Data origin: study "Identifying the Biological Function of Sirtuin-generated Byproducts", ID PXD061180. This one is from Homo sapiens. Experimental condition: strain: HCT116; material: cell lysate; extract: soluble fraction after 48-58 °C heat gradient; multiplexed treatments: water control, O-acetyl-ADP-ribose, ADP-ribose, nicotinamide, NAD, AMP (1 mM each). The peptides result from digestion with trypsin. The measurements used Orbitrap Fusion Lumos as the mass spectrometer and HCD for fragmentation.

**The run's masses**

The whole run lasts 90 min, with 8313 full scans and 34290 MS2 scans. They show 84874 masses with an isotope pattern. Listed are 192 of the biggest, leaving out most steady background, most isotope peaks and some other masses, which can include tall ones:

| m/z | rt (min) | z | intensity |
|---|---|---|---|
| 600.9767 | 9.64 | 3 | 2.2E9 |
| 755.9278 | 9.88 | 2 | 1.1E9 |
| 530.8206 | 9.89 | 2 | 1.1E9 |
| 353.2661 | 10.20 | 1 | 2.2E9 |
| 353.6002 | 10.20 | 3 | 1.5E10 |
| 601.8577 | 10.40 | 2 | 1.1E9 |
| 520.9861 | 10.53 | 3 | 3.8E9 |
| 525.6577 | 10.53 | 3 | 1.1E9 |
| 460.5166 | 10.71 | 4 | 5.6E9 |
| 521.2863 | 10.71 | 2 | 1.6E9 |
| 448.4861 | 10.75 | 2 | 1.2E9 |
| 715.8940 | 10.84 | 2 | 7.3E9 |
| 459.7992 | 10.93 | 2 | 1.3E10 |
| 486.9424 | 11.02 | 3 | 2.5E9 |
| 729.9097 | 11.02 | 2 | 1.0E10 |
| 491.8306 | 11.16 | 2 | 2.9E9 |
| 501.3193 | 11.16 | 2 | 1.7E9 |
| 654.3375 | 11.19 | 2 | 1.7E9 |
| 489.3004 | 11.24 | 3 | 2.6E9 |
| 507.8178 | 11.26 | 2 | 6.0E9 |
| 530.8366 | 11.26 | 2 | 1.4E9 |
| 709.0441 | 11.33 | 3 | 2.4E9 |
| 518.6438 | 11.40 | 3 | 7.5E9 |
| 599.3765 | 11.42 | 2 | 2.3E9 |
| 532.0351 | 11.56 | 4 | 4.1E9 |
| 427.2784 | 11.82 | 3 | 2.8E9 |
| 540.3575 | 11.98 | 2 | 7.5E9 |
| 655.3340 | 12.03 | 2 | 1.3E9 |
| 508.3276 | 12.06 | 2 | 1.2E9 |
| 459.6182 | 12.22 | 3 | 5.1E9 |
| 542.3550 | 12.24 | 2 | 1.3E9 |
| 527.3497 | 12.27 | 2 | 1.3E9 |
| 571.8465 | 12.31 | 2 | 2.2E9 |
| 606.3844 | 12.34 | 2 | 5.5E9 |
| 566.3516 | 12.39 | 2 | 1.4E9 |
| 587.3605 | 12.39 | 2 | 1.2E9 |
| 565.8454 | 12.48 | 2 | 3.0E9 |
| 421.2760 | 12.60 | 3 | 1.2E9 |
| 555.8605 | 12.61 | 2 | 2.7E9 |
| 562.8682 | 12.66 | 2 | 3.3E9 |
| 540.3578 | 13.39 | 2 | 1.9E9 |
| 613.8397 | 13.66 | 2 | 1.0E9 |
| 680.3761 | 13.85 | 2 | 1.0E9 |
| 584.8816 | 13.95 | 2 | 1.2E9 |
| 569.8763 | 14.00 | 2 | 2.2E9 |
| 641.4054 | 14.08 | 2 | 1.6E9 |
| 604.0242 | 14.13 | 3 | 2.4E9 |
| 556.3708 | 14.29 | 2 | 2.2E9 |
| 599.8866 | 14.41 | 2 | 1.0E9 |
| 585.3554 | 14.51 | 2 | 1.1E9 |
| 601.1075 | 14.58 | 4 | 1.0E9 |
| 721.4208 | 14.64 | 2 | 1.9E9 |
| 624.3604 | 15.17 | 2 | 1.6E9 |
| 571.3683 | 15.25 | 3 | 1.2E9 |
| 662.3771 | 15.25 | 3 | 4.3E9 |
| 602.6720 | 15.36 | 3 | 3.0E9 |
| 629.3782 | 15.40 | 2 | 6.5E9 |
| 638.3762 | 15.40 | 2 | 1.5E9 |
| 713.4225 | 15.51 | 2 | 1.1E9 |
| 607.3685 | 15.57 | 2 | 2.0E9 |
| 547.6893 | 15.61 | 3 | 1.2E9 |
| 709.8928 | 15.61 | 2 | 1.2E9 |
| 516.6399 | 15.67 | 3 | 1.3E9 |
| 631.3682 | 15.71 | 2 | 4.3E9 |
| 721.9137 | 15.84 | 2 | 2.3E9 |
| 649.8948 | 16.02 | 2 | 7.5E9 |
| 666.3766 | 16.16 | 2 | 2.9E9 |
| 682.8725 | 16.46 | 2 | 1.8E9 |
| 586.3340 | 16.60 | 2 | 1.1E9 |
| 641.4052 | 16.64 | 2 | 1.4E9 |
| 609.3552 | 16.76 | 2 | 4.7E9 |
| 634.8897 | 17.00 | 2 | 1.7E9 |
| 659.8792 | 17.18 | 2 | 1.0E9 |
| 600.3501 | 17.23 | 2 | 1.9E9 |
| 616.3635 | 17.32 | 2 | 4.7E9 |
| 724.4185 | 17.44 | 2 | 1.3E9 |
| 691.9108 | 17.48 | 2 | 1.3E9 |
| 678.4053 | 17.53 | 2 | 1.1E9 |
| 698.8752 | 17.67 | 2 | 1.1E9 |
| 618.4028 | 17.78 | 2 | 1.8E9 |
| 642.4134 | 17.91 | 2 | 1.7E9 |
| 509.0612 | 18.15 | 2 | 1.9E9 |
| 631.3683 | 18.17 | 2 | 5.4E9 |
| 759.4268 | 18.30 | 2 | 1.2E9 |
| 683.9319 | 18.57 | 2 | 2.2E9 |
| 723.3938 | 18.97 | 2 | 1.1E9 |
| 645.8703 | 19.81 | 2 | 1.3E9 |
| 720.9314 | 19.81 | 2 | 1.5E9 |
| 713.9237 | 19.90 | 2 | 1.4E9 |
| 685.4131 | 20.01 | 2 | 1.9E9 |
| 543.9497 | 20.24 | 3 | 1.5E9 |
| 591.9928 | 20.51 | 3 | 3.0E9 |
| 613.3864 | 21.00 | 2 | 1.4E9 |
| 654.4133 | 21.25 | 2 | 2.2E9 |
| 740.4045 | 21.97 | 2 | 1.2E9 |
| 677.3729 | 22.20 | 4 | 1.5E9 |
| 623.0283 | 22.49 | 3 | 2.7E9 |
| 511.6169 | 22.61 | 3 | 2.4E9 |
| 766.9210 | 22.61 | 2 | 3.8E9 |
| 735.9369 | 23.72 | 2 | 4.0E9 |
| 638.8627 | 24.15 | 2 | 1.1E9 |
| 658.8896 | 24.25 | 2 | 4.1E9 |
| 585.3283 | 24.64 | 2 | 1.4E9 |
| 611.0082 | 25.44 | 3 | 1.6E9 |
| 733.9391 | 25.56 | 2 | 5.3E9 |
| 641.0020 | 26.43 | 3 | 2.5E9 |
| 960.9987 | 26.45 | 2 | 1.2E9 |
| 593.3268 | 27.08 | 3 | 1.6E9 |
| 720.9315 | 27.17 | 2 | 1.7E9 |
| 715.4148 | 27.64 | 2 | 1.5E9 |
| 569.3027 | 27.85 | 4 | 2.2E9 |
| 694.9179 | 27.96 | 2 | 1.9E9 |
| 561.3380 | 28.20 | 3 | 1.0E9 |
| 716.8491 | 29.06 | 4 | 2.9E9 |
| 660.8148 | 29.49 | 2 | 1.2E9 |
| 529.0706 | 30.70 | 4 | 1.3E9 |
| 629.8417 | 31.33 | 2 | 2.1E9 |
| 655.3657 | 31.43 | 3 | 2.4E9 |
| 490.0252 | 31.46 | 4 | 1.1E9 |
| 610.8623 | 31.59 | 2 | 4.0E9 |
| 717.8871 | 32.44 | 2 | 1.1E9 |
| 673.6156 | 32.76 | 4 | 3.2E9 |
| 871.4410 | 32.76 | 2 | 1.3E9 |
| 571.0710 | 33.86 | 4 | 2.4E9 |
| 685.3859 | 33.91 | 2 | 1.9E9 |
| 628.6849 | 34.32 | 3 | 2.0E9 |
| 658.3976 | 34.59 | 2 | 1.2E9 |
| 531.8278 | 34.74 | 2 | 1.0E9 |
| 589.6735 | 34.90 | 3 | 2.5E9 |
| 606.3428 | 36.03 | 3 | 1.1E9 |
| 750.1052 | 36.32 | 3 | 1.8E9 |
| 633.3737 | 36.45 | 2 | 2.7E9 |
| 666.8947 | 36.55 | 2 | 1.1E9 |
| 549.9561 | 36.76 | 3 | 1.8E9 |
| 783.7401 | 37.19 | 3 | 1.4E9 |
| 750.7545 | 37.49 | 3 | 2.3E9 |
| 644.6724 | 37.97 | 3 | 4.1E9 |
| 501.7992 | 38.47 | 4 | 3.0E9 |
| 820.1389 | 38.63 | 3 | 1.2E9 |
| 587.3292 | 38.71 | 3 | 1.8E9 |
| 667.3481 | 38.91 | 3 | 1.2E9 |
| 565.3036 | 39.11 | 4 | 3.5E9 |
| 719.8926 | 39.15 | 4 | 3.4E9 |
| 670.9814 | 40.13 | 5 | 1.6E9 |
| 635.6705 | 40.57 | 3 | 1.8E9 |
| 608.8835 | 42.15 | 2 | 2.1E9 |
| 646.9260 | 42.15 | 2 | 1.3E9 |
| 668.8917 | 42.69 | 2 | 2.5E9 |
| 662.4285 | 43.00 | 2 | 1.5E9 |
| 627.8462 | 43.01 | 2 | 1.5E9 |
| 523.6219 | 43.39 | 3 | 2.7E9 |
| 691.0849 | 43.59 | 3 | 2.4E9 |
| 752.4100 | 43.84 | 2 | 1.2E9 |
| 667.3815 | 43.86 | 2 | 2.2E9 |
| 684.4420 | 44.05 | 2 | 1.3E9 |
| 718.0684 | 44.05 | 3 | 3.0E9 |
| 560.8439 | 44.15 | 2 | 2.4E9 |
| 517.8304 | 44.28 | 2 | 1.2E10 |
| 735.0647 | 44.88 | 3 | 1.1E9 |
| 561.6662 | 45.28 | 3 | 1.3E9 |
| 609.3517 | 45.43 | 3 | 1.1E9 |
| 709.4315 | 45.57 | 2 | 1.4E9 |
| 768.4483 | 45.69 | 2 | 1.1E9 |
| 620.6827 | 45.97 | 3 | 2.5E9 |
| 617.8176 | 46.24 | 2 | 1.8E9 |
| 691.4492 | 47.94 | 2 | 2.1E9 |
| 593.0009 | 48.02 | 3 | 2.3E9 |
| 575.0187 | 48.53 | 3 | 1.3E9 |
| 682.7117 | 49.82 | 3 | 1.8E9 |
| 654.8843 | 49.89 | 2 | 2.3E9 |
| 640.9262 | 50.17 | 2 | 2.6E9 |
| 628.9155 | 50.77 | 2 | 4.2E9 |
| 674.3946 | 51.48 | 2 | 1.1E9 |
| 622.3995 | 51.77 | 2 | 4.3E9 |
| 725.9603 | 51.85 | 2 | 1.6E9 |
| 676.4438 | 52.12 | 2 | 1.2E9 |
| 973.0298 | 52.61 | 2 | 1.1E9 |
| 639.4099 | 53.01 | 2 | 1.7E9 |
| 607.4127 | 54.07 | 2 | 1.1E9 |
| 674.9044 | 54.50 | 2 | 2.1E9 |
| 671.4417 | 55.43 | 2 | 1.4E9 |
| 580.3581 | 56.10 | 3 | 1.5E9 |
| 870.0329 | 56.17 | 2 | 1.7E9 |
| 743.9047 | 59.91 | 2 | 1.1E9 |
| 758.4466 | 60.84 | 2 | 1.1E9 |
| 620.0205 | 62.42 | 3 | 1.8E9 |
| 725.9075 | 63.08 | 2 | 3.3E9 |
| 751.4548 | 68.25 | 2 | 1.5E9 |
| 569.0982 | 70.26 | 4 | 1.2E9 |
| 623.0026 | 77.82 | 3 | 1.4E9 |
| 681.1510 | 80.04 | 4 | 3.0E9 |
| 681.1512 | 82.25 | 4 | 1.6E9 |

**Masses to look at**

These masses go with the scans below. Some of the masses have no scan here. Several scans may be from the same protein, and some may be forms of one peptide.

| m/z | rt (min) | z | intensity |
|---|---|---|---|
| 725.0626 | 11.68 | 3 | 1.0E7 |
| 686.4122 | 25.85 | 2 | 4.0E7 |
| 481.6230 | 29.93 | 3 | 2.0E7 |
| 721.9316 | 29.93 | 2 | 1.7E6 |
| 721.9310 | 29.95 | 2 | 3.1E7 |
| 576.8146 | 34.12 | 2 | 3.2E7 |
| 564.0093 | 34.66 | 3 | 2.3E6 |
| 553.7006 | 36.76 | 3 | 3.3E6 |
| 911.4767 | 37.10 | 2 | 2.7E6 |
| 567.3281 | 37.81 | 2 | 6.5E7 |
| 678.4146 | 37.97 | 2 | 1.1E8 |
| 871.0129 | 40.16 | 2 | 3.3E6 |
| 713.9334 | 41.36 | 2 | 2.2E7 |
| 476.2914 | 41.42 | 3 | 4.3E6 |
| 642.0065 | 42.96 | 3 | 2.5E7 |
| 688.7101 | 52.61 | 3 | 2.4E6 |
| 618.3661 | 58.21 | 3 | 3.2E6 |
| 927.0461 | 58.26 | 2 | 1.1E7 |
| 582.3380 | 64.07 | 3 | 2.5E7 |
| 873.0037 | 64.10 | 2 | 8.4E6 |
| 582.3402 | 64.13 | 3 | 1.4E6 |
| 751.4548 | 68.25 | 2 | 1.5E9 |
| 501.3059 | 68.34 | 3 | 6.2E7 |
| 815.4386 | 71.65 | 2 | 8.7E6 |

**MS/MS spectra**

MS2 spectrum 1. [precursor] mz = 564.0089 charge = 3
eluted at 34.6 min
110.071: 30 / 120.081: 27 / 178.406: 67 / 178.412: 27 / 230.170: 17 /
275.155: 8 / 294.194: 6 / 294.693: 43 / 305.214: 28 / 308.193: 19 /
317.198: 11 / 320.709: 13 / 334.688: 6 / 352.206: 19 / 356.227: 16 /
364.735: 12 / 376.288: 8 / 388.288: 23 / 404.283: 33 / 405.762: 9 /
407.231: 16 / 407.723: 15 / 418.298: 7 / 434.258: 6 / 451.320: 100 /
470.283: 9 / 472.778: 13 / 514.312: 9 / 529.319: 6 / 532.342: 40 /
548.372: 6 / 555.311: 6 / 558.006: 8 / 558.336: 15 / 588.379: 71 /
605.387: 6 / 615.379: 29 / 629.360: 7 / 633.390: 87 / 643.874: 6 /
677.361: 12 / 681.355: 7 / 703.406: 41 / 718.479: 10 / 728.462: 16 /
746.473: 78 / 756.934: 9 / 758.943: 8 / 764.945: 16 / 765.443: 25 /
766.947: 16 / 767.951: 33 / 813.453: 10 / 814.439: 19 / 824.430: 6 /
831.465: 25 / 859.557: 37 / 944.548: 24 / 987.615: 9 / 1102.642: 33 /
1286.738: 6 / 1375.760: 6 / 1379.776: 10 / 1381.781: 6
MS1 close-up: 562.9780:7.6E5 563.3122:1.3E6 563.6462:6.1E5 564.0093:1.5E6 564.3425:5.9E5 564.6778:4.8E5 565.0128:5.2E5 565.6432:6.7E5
What it could be:
* [+304.2071]-VQTLLQDHK[+304.2071] - 99%
From: Mitochondrial nicotinamide adenine dinucleotide transporter SLC25A51 (SLC25A51, Q9H1U9)
Ion assignments: 451.320 -> y(1) | 633.390 -> b(3) | 746.473 -> b(4) | 588.379 -> y(2) | 294.693 -> y(2)²⁺ | 703.406 -> y(3) | 532.342 -> b(2) | 859.557 -> b(5) | 404.283 -> b(1) | 1102.642 -> b(7) | 110.071 -> imm. H | 615.379 -> b(3)-H2O | 305.214 -> tag ion | 831.465 -> y(4) | 944.548 -> y(5) | 814.439 -> y(4)-NH3 | 352.206 -> y(3)²⁺ | 407.231 -> y(4)-H2O²⁺ | 728.462 -> b(4)-H2O | 407.723 -> y(4)-NH3²⁺ | 558.336 -> precursor-NH3³⁺ | 472.778 -> y(5)²⁺ | 718.479 -> a(4) | 813.453 -> y(4)-H2O | 987.615 -> b(6) | 558.006 -> precursor-H2O³⁺ | 376.288 -> a(1) | 529.319 -> y(6)²⁺ | 1286.738 -> y(8) | 643.874 -> y(8)²⁺

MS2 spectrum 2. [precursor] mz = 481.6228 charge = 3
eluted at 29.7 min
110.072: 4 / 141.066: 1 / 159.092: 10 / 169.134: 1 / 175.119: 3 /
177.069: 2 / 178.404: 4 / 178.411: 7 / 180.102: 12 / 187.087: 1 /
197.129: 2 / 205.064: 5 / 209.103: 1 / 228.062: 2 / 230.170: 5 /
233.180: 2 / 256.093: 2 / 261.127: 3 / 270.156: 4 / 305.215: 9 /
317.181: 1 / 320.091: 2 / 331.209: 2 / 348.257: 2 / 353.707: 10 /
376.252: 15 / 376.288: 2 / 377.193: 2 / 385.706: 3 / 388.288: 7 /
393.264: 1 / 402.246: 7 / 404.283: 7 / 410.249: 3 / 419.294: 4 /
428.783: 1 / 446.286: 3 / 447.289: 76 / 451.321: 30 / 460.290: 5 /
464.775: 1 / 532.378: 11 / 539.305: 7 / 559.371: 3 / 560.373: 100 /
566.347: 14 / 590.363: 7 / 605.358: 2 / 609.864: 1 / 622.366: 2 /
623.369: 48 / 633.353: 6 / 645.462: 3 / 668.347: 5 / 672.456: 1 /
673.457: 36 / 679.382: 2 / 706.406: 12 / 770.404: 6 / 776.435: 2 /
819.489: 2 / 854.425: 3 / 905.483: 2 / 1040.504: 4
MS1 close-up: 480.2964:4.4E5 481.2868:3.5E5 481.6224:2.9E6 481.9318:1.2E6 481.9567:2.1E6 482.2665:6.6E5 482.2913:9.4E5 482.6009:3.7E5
What it could be:
* [+304.2071]-AAILM[+15.9949]GDK[+304.2071] - 99%
From: Heat shock 70 kDa protein 1A (HSPA1A, P0DMV8) (or a close relative)
Ion assignments: 560.373 -> b(3) | 447.289 -> b(2) | 623.369 -> y(3) | 673.457 -> b(4) | 451.321 -> y(1) | 376.252 -> b(1) | 566.347 -> y(2) | 706.406 -> y(4)-CH4SO | 532.378 -> a(3) | 353.707 -> y(4)-CH4SO²⁺ | 305.215 -> tag ion | 770.404 -> y(4) | 205.064 -> internal M[+15.9949]G | 460.290 -> precursor-CH4SO³⁺ | 419.294 -> a(2) | 261.127 -> internal LM[+15.9949] | 385.706 -> y(4)²⁺ | 645.462 -> a(4) | 348.257 -> a(1) | 320.091 -> internal M[+15.9949]GD | 605.358 -> y(3)-H2O | 819.489 -> y(5)-CH4SO | 177.069 -> internal M[+15.9949]G-CO | 377.193 -> y(4)-NH3²⁺

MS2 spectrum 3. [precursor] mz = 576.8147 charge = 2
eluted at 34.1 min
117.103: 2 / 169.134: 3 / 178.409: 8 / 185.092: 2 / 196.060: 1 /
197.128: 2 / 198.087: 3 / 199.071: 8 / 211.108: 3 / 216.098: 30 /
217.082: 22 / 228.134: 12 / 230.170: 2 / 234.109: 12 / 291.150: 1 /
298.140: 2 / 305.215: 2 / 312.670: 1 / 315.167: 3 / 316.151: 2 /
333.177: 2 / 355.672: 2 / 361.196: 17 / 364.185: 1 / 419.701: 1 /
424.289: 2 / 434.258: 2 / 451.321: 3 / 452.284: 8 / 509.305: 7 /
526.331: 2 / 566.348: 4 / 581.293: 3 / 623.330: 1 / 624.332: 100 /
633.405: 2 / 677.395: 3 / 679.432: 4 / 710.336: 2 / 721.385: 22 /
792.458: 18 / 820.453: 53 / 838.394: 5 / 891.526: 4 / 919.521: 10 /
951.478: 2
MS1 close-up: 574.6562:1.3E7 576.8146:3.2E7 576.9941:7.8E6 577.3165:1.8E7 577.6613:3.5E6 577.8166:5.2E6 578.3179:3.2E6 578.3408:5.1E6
What it could be:
* [+304.2071]-FGDPVVQS - 99%
From: Heat shock 70 kDa protein 1A (HSPA1A, P0DMV8)
Ion assignments: 624.332 -> b(3) | 820.453 -> b(5) | 216.098 -> y(2)-H2O | 217.082 -> y(2)-NH3 | 721.385 -> b(4) | 792.458 -> a(5) | 234.109 -> y(2) | 228.134 -> internal VQ | 919.521 -> b(6) | 452.284 -> b(1) | 509.305 -> b(2) | 891.526 -> a(6) | 315.167 -> y(3)-H2O | 169.134 -> internal PV-CO | 333.177 -> y(3) | 316.151 -> y(3)-NH3 | 305.215 -> tag ion | 197.128 -> internal PV | 424.289 -> a(1)

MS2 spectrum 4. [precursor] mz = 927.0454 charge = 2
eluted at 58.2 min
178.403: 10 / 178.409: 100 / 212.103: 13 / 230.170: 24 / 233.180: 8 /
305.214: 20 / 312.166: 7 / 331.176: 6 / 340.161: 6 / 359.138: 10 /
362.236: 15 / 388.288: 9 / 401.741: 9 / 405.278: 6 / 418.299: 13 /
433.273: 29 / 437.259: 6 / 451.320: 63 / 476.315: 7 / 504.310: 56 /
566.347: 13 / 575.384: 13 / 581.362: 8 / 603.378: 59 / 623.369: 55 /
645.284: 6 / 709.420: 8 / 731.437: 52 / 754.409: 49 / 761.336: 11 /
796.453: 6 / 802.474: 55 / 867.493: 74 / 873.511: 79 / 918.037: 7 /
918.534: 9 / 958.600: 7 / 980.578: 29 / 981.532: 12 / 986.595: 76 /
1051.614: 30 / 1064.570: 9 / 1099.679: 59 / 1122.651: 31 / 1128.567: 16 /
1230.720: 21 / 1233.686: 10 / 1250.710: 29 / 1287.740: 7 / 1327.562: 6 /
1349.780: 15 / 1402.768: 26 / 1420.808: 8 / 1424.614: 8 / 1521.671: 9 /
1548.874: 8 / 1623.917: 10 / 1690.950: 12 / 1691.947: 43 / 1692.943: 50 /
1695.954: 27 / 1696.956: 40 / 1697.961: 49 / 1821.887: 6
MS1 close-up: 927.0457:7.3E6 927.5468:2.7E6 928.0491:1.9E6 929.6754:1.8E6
Compared with scan 2, this peptide measures about 410.23 Da heavier. Recurring here: scan 2's y(1), y(2) and y(3).
What it could be:
* [+304.2071]-GAAVQAAILMGDK[+304.2071] - 99%
From: Heat shock 70 kDa protein 1A (HSPA1A, P0DMV8) (or a close relative)
Ion assignments: 873.511 -> b(7) | 986.595 -> b(8) | 867.493 -> y(5) | 451.320 -> y(1) | 1099.679 -> b(9) | 603.378 -> b(4) | 504.310 -> b(3) | 802.474 -> b(6) | 623.369 -> y(3) | 731.437 -> b(5) | 754.409 -> y(4) | 1122.651 -> y(8) | 1051.614 -> y(7) | 433.273 -> b(2) | 1250.710 -> y(9) | 980.578 -> y(6) | 1402.768 -> b(12) | 1230.720 -> b(10) | 305.214 -> tag ion | 362.236 -> b(1) | 1349.780 -> y(10) | 575.384 -> a(4) | 566.347 -> y(2) | 1233.686 -> y(9)-NH3 | 918.534 -> precursor-NH3²⁺ | 1420.808 -> y(11) | 476.315 -> a(3) | 1287.740 -> b(11) | 958.600 -> a(8) | 918.037 -> precursor-H2O²⁺ | 405.278 -> a(2)

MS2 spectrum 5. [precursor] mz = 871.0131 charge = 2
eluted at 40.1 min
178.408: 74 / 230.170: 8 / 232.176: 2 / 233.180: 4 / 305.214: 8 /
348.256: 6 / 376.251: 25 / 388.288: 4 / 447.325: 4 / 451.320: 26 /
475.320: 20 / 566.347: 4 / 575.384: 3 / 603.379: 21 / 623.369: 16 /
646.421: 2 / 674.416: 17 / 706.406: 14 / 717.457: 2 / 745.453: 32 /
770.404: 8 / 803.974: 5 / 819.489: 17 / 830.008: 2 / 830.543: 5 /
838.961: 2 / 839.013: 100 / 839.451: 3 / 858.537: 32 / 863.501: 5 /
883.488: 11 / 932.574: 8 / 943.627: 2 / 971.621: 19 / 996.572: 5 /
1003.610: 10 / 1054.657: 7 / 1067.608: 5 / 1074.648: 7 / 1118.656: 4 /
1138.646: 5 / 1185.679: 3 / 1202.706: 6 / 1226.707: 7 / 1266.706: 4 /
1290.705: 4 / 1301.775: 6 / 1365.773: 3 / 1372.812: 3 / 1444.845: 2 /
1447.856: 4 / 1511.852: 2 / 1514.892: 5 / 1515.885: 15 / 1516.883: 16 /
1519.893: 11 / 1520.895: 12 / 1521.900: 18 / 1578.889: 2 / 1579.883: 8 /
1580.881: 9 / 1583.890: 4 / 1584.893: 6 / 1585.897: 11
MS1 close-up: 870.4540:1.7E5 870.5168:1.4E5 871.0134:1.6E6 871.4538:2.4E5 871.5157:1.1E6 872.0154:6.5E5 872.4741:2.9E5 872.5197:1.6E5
Compared with scan 2, this peptide measures about 298.17 Da heavier. Recurring here: that scan's b(1), y(1), y(2), y(3) and y(4). Shifted by that mass: scan 2's b(2) to 745.453 (b(5) here), b(3) to 858.537 (b(6) here), b(4) to 971.621 (b(7) here).
What it could be:
* [+304.2071]-AVQAAILM[+15.9949]GDK[+304.2071] - 99%
From: Heat shock 70 kDa protein 1A (HSPA1A, P0DMV8) (or a close relative)
Ion assignments: 839.013 -> precursor-CH4SO²⁺ | 858.537 -> b(6) | 745.453 -> b(5) | 451.320 -> y(1) | 376.251 -> b(1) | 603.379 -> b(3) | 475.320 -> b(2) | 971.621 -> b(7) | 674.416 -> b(4) | 819.489 -> y(5)-CH4SO | 623.369 -> y(3) | 706.406 -> y(4)-CH4SO | 883.488 -> y(5) | 1003.610 -> y(7)-CH4SO | 932.574 -> y(6)-CH4SO | 305.214 -> tag ion | 770.404 -> y(4) | 1074.648 -> y(8)-CH4SO | 1226.707 -> b(10)-CH4SO | 1054.657 -> b(8)-CH4SO | 1301.775 -> y(10)-CH4SO | 1202.706 -> y(9)-CH4SO | 348.256 -> a(1) | 996.572 -> y(6) | 830.543 -> a(6) | 1067.608 -> y(7) | 1138.646 -> y(8) | 566.347 -> y(2) | 1266.706 -> y(9) | 447.325 -> a(2) | 1290.705 -> b(10) | 1118.656 -> b(8) | 1365.773 -> y(10) | 575.384 -> a(3) | 717.457 -> a(5) | 646.421 -> a(4) | 943.627 -> a(7)

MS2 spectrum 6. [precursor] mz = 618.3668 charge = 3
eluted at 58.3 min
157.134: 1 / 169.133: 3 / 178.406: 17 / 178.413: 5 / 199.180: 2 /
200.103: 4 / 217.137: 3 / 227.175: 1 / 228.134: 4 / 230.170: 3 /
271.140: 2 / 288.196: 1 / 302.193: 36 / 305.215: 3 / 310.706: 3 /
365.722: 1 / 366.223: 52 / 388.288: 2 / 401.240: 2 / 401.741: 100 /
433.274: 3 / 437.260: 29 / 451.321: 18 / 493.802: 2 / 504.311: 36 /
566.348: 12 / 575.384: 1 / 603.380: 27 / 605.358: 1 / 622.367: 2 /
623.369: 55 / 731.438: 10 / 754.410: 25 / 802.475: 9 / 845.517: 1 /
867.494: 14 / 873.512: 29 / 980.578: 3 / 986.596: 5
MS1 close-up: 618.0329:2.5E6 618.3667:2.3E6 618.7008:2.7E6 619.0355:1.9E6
The same neutral mass as scan 4, at another charge and at about the same time. The peaks in common include scan 4's b(7), b(8), y(1), y(2), y(3), y(4), y(5) and y(6).
What it could be:
* [+304.2071]-GAAVQAAILMGDK[+304.2071] - 99%
From: Heat shock 70 kDa protein 1A (HSPA1A, P0DMV8) (or a close relative)
Ion assignments: 623.369 -> y(3) | 504.311 -> b(3) | 873.512 -> b(7) | 603.380 -> b(4) | 754.410 -> y(4) | 451.321 -> y(1) | 867.494 -> y(5) | 566.348 -> y(2) | 731.438 -> b(5) | 802.475 -> b(6) | 986.596 -> b(8) | 228.134 -> internal VQ | 200.103 -> internal QA | 433.274 -> b(2) | 980.578 -> y(6) | 305.215 -> tag ion | 271.140 -> internal QAA | 199.180 -> internal IL-CO | 575.384 -> a(4) | 227.175 -> internal IL | 605.358 -> y(3)-H2O | 845.517 -> a(7)

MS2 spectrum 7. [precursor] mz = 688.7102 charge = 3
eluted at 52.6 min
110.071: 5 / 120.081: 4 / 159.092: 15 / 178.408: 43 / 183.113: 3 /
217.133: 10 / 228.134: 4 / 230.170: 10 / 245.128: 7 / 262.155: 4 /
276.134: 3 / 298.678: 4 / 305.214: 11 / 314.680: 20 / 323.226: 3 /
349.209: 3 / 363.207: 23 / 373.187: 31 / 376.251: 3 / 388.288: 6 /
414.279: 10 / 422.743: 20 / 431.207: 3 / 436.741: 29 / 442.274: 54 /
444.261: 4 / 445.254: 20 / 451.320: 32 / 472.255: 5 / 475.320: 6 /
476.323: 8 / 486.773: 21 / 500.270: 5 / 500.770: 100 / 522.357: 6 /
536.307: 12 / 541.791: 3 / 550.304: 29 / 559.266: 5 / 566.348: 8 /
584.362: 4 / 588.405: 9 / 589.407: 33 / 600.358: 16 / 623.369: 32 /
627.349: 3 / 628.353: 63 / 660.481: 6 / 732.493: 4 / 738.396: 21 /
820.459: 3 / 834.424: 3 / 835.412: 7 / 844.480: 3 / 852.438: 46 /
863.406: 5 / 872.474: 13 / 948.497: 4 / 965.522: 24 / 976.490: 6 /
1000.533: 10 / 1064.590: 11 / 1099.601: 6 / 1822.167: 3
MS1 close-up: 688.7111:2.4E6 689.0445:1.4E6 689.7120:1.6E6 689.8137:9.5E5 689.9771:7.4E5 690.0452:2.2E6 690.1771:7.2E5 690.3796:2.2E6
What it could be:
* [+304.2071]-HWPFQVINDGDK[+304.2071] - 99%
From: Heat shock 70 kDa protein 1A (HSPA1A, P0DMV8)
Ion assignments: 500.770 -> b(5)²⁺ | 628.353 -> b(2) | 442.274 -> b(1) | 852.438 -> y(5) | 451.320 -> y(1) | 623.369 -> y(3) | 373.187 -> internal PFQ | 436.741 -> b(4)²⁺ | 550.304 -> b(6)²⁺ | 965.522 -> y(6) | 363.207 -> b(3)²⁺ | 738.396 -> y(4) | 314.680 -> b(2)²⁺ | 600.358 -> a(2) | 159.092 -> imm. W | 872.474 -> b(4) | 305.214 -> tag ion | 1064.590 -> y(7) | 1000.533 -> b(5) | 217.133 -> internal PF-CO | 414.279 -> a(1) | 566.348 -> y(2) | 835.412 -> y(5)-NH3 | 245.128 -> internal PF | 1099.601 -> b(6) | 472.255 -> internal PFQV | 110.071 -> imm. H | 559.266 -> internal WPFQ | 120.081 -> imm. F | 228.134 -> internal QV | 948.497 -> y(6)-NH3 | 834.424 -> y(5)-H2O | 276.134 -> internal FQ | 844.480 -> a(4) | 541.791 -> b(6)-NH3²⁺ | 431.207 -> internal WPF

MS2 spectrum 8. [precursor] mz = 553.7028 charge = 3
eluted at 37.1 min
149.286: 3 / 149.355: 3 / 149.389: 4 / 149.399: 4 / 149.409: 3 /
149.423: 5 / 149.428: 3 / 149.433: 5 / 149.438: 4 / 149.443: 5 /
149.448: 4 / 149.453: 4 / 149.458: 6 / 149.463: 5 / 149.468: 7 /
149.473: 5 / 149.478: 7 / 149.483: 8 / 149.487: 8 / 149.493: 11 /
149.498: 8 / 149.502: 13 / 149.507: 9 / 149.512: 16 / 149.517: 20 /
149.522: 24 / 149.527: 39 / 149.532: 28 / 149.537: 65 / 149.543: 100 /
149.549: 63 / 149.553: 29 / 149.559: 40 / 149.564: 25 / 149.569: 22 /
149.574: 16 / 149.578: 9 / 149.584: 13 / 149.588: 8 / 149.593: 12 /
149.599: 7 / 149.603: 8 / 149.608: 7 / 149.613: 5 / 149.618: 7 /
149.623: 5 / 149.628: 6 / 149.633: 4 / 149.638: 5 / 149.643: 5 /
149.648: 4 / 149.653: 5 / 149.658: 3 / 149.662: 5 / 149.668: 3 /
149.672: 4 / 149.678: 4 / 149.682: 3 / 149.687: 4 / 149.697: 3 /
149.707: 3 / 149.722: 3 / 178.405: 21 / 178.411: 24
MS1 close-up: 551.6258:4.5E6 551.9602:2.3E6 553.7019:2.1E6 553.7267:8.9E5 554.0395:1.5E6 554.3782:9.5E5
What it could be: no reliable match

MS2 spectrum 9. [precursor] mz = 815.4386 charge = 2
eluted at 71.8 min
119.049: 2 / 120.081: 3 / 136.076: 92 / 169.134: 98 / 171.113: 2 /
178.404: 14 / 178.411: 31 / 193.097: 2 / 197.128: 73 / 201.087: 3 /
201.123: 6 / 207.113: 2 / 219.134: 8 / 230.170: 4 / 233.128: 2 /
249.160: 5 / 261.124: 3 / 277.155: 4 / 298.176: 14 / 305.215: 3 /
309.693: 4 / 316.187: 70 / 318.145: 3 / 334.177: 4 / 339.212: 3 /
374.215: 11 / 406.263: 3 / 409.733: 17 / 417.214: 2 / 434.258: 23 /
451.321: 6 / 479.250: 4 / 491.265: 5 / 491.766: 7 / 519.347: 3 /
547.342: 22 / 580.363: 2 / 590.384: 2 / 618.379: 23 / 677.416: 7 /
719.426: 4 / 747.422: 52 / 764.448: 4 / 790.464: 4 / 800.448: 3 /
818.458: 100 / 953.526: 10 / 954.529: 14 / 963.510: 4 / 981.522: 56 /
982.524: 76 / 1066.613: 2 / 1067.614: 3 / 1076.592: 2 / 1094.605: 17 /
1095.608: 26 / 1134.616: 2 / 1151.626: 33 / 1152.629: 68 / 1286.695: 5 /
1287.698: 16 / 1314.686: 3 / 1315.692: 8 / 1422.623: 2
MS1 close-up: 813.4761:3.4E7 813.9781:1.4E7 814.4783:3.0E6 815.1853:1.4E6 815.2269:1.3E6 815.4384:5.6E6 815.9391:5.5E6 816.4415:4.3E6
What it could be:
* [+304.2071]-EIAEAYLGYPVT - 99%
From: Heat shock 70 kDa protein 1A (HSPA1A, P0DMV8)
Ion assignments: 818.458 -> b(5) | 169.134 -> internal PV-CO | 136.076 -> imm. Y | 197.128 -> internal PV | 316.187 -> y(3) | 981.522 -> b(6) | 747.422 -> b(4) | 1151.626 -> b(8) | 434.258 -> b(1) | 618.379 -> b(3) | 547.342 -> b(2) | 1094.605 -> b(7) | 298.176 -> y(3)-H2O | 953.526 -> a(6) | 219.134 -> y(2) | 201.123 -> y(2)-H2O | 1286.695 -> a(9) | 249.160 -> internal YL-CO | 963.510 -> b(6)-H2O | 334.177 -> internal YLG | 719.426 -> a(4) | 277.155 -> internal YL | 790.464 -> a(5) | 479.250 -> y(4) | 305.215 -> tag ion | 318.145 -> internal GYP | 1314.686 -> b(9) | 261.124 -> internal YP | 800.448 -> b(5)-H2O | 519.347 -> a(2) | 406.263 -> a(1) | 201.087 -> internal AE | 171.113 -> internal LG | 233.128 -> internal YP-CO | 1066.613 -> a(7) | 590.384 -> a(3) | 417.214 -> internal GYPV | 1076.592 -> b(7)-H2O

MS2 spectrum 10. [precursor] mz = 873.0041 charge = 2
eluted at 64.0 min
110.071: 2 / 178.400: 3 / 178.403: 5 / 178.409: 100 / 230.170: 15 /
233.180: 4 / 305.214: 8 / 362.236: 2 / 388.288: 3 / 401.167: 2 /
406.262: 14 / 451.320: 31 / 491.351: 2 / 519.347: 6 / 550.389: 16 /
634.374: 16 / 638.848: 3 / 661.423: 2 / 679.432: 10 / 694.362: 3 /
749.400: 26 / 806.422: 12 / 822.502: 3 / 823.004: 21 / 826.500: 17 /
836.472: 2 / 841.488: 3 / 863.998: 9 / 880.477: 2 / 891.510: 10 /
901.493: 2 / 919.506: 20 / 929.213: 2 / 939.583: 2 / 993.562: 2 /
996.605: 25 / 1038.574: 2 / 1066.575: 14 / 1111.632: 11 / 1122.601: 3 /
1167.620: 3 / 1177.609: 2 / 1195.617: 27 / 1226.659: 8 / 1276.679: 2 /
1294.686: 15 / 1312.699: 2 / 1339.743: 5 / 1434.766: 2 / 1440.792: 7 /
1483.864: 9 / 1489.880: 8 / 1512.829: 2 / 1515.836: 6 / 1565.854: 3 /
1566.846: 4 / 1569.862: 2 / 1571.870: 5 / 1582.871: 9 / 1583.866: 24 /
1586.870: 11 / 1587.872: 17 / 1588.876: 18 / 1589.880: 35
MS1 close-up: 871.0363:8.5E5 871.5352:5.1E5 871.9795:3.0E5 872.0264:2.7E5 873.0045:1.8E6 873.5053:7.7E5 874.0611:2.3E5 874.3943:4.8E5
What it could be:
* [+304.2071]-TIDDGIFEVK[+304.2071] - 99%
From: Heat shock 70 kDa protein 1A (HSPA1A, P0DMV8) (or a close relative)
Ion assignments: 451.320 -> y(1) | 1195.617 -> b(8) | 749.400 -> b(4) | 996.605 -> y(6) | 919.506 -> b(6) | 826.500 -> y(4) | 634.374 -> b(3) | 550.389 -> y(2) | 1294.686 -> b(9) | 406.262 -> b(1) | 1066.575 -> b(7) | 806.422 -> b(5) | 1111.632 -> y(7) | 679.432 -> y(3) | 891.510 -> a(6) | 863.998 -> precursor-H2O²⁺ | 305.214 -> tag ion | 1226.659 -> y(8) | 519.347 -> b(2) | 1339.743 -> y(9) | 1167.620 -> a(8) | 939.583 -> y(5) | 1276.679 -> b(9)-H2O | 661.423 -> y(3)-H2O | 1177.609 -> b(8)-H2O | 401.167 -> internal IDDG | 491.351 -> a(2) | 1038.574 -> a(7) | 901.493 -> b(6)-H2O

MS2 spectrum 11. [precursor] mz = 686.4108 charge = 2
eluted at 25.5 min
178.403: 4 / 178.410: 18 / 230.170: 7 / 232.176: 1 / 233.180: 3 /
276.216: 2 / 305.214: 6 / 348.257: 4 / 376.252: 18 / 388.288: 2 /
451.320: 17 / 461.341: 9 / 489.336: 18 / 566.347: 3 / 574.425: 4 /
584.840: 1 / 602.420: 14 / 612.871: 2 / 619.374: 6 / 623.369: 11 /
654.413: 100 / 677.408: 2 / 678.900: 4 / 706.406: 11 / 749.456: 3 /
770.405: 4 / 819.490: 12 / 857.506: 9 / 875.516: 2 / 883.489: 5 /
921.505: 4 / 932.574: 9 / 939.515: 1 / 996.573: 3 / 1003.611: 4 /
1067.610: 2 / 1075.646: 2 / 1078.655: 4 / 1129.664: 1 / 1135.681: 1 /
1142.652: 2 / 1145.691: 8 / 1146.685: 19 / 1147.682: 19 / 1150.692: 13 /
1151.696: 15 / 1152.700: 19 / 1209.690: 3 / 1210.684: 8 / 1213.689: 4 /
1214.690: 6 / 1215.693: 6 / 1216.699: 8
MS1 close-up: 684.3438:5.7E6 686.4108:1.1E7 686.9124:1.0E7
Relative to scan 2, the neutral mass is about 71.04 Da lighter. The peaks in common include scan 2's b(1), y(1), y(2), y(3) and y(4). Shifted by that mass: that scan's b(3) to 489.336 (b(2) here), b(4) to 602.420 (b(3) here).
What it could be:
* [+304.2071]-AILM[+15.9949]GDK[+304.2071] - 95%
* [+304.2071]-ALLM[+15.9949]GDK[+304.2071] - 5%
These differ only by I and L, which have the same mass.
From: Heat shock 70 kDa protein 1A (HSPA1A, P0DMV8) (or a close relative)
Ion assignments, assuming the first: 654.413 -> precursor-CH4SO²⁺ | 376.252 -> b(1) | 489.336 -> b(2) | 451.320 -> y(1) | 602.420 -> b(3) | 819.490 -> y(5)-CH4SO | 623.369 -> y(3) | 706.406 -> y(4)-CH4SO | 461.341 -> a(2) | 857.506 -> b(6)-CH4SO | 932.574 -> y(6)-CH4SO | 305.214 -> tag ion | 883.489 -> y(5) | 921.505 -> b(6) | 770.405 -> y(4) | 348.257 -> a(1) | 574.425 -> a(3) | 996.573 -> y(6) | 749.456 -> b(4) | 566.347 -> y(2) | 677.408 -> precursor-H2O²⁺

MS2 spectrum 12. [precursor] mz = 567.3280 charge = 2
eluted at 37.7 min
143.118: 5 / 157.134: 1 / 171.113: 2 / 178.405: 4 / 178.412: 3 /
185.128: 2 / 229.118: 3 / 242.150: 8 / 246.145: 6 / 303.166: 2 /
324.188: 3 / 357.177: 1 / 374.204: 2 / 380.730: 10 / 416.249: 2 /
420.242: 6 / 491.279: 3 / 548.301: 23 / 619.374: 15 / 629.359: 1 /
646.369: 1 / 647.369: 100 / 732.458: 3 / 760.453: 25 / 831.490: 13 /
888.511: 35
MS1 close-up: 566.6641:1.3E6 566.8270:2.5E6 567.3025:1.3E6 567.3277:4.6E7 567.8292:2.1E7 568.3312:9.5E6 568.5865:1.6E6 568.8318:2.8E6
What it could be:
* [+304.2071]-DAGVIAGLN - 99%
From: Heat shock 70 kDa protein 1A (HSPA1A, P0DMV8) (or a close relative)
Ion assignments: 647.369 -> b(4) | 888.511 -> b(7) | 760.453 -> b(5) | 548.301 -> b(3) | 619.374 -> a(4) | 831.490 -> b(6) | 242.150 -> internal IAG | 246.145 -> y(2) | 420.242 -> b(1) | 143.118 -> internal GL-CO | 491.279 -> b(2) | 732.458 -> a(5) | 229.118 -> y(2)-NH3 | 185.128 -> internal IA | 374.204 -> y(4) | 303.166 -> y(3) | 171.113 -> internal GL | 629.359 -> b(4)-H2O | 357.177 -> y(4)-NH3 | 157.134 -> internal IA-CO

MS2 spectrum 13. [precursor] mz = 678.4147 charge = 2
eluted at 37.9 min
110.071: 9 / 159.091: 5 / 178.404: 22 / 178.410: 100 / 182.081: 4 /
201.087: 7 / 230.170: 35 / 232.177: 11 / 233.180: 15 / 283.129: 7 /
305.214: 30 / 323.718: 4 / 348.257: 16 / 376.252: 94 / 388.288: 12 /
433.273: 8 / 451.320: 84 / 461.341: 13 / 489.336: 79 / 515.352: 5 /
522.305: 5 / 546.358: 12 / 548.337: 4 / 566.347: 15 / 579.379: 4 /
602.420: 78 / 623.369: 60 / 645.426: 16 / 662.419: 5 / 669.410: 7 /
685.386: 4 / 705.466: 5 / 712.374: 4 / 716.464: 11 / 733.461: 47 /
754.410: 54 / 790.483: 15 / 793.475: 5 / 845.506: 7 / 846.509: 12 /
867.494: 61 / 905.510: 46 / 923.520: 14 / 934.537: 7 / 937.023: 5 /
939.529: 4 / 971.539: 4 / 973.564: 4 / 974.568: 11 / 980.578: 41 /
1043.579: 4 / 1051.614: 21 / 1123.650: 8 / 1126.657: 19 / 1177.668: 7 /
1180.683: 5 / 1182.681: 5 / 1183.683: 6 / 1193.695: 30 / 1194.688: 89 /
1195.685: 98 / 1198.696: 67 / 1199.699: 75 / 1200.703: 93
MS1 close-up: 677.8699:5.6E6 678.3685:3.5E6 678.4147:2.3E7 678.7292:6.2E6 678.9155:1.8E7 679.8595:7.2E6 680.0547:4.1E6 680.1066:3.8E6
Relative to scan 11, the neutral mass is about 15.99 Da lighter. The peaks in common include that scan's b(1), b(2), b(3), y(1), y(2) and y(3). Moved by the same mass: that scan's b(4) to 733.461, b(6) to 905.510, y(4) to 754.410, y(5) to 867.494, y(6) to 980.578.
What it could be:
* [+304.2071]-AILMGDK[+304.2071] - 95%
* [+304.2071]-ALLMGDK[+304.2071] - 5%
These differ only by I and L, which have the same mass.
From: Heat shock 70 kDa protein 1A (HSPA1A, P0DMV8) (or a close relative)
Ion assignments, assuming the first: 376.252 -> b(1) | 451.320 -> y(1) | 489.336 -> b(2) | 602.420 -> b(3) | 867.494 -> y(5) | 623.369 -> y(3) | 754.410 -> y(4) | 733.461 -> b(4) | 905.510 -> b(6) | 980.578 -> y(6) | 305.214 -> tag ion | 348.257 -> a(1) | 790.483 -> b(5) | 566.347 -> y(2) | 461.341 -> a(2) | 669.410 -> precursor-H2O²⁺ | 705.466 -> a(4) | 548.337 -> y(2)-H2O

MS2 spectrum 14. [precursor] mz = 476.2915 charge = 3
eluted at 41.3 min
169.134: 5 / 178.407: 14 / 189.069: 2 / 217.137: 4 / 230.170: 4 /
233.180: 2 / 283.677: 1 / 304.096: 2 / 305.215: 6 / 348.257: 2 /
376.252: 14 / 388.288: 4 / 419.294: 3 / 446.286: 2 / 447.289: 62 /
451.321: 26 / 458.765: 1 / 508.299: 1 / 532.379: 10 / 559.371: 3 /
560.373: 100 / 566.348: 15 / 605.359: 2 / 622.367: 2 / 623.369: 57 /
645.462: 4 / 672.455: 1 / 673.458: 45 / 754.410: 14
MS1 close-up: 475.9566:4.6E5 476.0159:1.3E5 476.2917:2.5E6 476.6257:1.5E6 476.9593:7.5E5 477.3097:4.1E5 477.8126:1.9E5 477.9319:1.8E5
Against scan 2, this peptide measures about 15.99 Da lighter. The peaks in common include scan 2's b(1), b(2), b(3), b(4), y(1), y(2) and y(3). Shifted by that mass: that scan's y(4) to 754.410.
What it could be:
* [+304.2071]-AAILMGDK[+304.2071] - 99%
From: Heat shock 70 kDa protein 1A (HSPA1A, P0DMV8) (or a close relative)
Ion assignments: 560.373 -> b(3) | 447.289 -> b(2) | 623.369 -> y(3) | 673.458 -> b(4) | 451.321 -> y(1) | 566.348 -> y(2) | 376.252 -> b(1) | 754.410 -> y(4) | 532.379 -> a(3) | 305.215 -> tag ion | 645.462 -> a(4) | 419.294 -> a(2) | 304.096 -> internal MGD | 189.069 -> internal MG | 605.359 -> y(3)-H2O | 348.257 -> a(1) | 283.677 -> y(2)²⁺

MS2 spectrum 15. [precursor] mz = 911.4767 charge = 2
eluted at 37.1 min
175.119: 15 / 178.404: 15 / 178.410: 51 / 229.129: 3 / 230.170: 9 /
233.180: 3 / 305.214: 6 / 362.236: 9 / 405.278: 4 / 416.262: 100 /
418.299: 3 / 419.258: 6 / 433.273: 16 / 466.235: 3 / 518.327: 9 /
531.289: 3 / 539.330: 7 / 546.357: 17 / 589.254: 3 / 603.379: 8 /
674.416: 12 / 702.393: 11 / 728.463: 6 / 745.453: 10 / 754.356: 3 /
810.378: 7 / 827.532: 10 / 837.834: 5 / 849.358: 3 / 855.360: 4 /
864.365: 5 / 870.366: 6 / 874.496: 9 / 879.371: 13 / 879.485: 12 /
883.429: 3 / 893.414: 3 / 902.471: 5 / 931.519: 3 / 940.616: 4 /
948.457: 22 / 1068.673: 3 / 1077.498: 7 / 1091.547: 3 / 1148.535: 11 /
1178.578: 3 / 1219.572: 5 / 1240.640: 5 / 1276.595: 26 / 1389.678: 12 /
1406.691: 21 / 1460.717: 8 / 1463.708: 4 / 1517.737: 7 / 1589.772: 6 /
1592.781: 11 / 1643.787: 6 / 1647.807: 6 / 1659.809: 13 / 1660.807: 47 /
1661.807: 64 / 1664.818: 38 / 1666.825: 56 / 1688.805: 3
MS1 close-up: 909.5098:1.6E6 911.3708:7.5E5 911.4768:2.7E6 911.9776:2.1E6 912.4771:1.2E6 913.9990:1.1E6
What it could be:
* [+304.2071]-GALGAAEGC[+57.0215]SLDGLAR - 99%
From: NHS-like protein 1 (NHSL1, Q5SYE7)
Ion assignments: 416.262 -> y(4) | 1276.595 -> y(13) | 948.457 -> y(9) | 1406.691 -> b(12) | 546.357 -> b(3) | 433.273 -> b(2) | 175.119 -> y(1) | 674.416 -> b(5) | 1389.678 -> y(14) | 1148.535 -> y(11) | 745.453 -> b(6) | 362.236 -> b(1) | 874.496 -> b(7) | 1460.717 -> y(15) | 603.379 -> b(4) | 1077.498 -> y(10) | 305.214 -> tag ion | 902.471 -> precursor-H2O²⁺ | 1219.572 -> y(12) | 405.278 -> a(2) | 1463.708 -> b(13) | 229.129 -> y(2)-NH3 | 531.289 -> y(5) | 1178.578 -> b(10) | 1091.547 -> b(9) | 931.519 -> b(8)

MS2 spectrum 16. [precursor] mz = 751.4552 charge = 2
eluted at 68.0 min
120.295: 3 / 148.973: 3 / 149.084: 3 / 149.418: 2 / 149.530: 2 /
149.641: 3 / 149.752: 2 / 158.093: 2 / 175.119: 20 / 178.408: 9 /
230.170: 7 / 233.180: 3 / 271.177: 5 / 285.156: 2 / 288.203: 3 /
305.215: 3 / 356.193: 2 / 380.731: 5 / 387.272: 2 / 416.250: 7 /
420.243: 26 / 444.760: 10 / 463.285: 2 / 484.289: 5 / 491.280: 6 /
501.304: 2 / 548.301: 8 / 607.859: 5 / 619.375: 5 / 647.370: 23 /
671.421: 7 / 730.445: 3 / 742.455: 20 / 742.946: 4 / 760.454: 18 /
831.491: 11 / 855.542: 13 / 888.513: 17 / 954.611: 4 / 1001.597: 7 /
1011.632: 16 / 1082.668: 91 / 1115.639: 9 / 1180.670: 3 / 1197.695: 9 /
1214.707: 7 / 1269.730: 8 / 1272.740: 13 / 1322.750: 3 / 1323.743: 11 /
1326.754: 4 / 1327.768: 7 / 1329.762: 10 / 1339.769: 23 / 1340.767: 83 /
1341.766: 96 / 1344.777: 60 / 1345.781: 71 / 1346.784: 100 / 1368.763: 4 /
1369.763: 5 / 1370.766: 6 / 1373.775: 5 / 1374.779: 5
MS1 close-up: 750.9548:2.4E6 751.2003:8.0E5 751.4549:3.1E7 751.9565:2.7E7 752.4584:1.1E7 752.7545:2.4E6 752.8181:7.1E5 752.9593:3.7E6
Relative to scan 12, this peptide measures about 368.25 Da heavier. Recurring here: that scan's b(1), b(2), b(3), b(4), b(5), b(6) and b(7). Moved by the same mass: scan 12's y(3) to 671.421 (y(6) here), y(4) to 742.455 (y(7) here).
What it could be:
* [+304.2071]-DAGVIAGLNVLR - 99%
From: Heat shock 70 kDa protein 1A (HSPA1A, P0DMV8) (or a close relative)
Ion assignments: 1082.668 -> y(11) | 420.243 -> b(1) | 647.370 -> b(4) | 175.119 -> y(1) | 742.455 -> y(7) | 760.454 -> b(5) | 888.513 -> b(7) | 1011.632 -> y(10) | 855.542 -> y(8) | 831.491 -> b(6) | 1115.639 -> b(9) | 548.301 -> b(3) | 1214.707 -> b(10) | 1001.597 -> b(8) | 671.421 -> y(6) | 491.280 -> b(2) | 619.375 -> a(4) | 484.289 -> y(4)-NH3 | 271.177 -> y(2)-NH3 | 954.611 -> y(9) | 742.946 -> precursor-NH3²⁺ | 288.203 -> y(2) | 305.215 -> tag ion | 387.272 -> y(3) | 356.193 -> internal AGLN | 285.156 -> internal GLN | 158.093 -> y(1)-NH3 | 463.285 -> a(2)

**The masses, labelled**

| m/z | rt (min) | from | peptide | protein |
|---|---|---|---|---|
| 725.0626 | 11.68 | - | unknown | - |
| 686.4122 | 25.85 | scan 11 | [+304.2071]-AILM[+15.9949]GDK[+304.2071] | HSPA1A (or a close relative) |
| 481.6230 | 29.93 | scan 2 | [+304.2071]-AAILM[+15.9949]GDK[+304.2071] | HSPA1A (or a close relative) |
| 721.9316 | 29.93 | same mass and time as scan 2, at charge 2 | [+304.2071]-AAILM[+15.9949]GDK[+304.2071] | HSPA1A (or a close relative) |
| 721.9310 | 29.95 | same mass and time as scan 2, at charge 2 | [+304.2071]-AAILM[+15.9949]GDK[+304.2071] | HSPA1A (or a close relative) |
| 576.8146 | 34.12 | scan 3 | [+304.2071]-FGDPVVQS | HSPA1A |
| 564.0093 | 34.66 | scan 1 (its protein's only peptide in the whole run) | [+304.2071]-VQTLLQDHK[+304.2071] | SLC25A51 (rests on one peptide) |
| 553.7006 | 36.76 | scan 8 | unknown | - |
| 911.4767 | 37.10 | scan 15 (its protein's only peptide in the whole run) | [+304.2071]-GALGAAEGC[+57.0215]SLDGLAR | NHSL1 (rests on one peptide) |
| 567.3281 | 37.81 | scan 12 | [+304.2071]-DAGVIAGLN | HSPA1A (or a close relative) |
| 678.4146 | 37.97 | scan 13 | [+304.2071]-AILMGDK[+304.2071] | HSPA1A (or a close relative) |
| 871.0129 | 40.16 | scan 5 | [+304.2071]-AVQAAILM[+15.9949]GDK[+304.2071] | HSPA1A (or a close relative) |
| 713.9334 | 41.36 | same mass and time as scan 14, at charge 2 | [+304.2071]-AAILMGDK[+304.2071] | HSPA1A (or a close relative) |
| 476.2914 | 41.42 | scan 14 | [+304.2071]-AAILMGDK[+304.2071] | HSPA1A (or a close relative) |
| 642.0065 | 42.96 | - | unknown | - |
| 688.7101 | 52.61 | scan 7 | [+304.2071]-HWPFQVINDGDK[+304.2071] | HSPA1A |
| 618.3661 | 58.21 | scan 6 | [+304.2071]-GAAVQAAILMGDK[+304.2071] | HSPA1A (or a close relative) |
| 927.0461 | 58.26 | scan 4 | [+304.2071]-GAAVQAAILMGDK[+304.2071] | HSPA1A (or a close relative) |
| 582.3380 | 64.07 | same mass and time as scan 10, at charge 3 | [+304.2071]-TIDDGIFEVK[+304.2071] | HSPA1A (or a close relative) |
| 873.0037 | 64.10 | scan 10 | [+304.2071]-TIDDGIFEVK[+304.2071] | HSPA1A (or a close relative) |
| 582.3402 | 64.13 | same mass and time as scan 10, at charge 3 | [+304.2071]-TIDDGIFEVK[+304.2071] | HSPA1A (or a close relative) |
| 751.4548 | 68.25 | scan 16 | [+304.2071]-DAGVIAGLNVLR | HSPA1A (or a close relative) |
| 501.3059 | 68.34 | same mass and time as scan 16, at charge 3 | [+304.2071]-DAGVIAGLNVLR | HSPA1A (or a close relative) |
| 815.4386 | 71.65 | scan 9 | [+304.2071]-EIAEAYLGYPVT | HSPA1A |

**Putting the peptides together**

- Scans 2, 3, 4, 5, 6, 7, 9, 10, 11, 12, 13, 14 and 16: 10 peptides of Heat shock 70 kDa protein 1A (HSPA1A, P0DMV8). These scans cover residues 78-85, 89-100, 129-140, 160-171, 211-220 and 372-384 of its 641 residues. 7 of the peptides could also come from a close relative.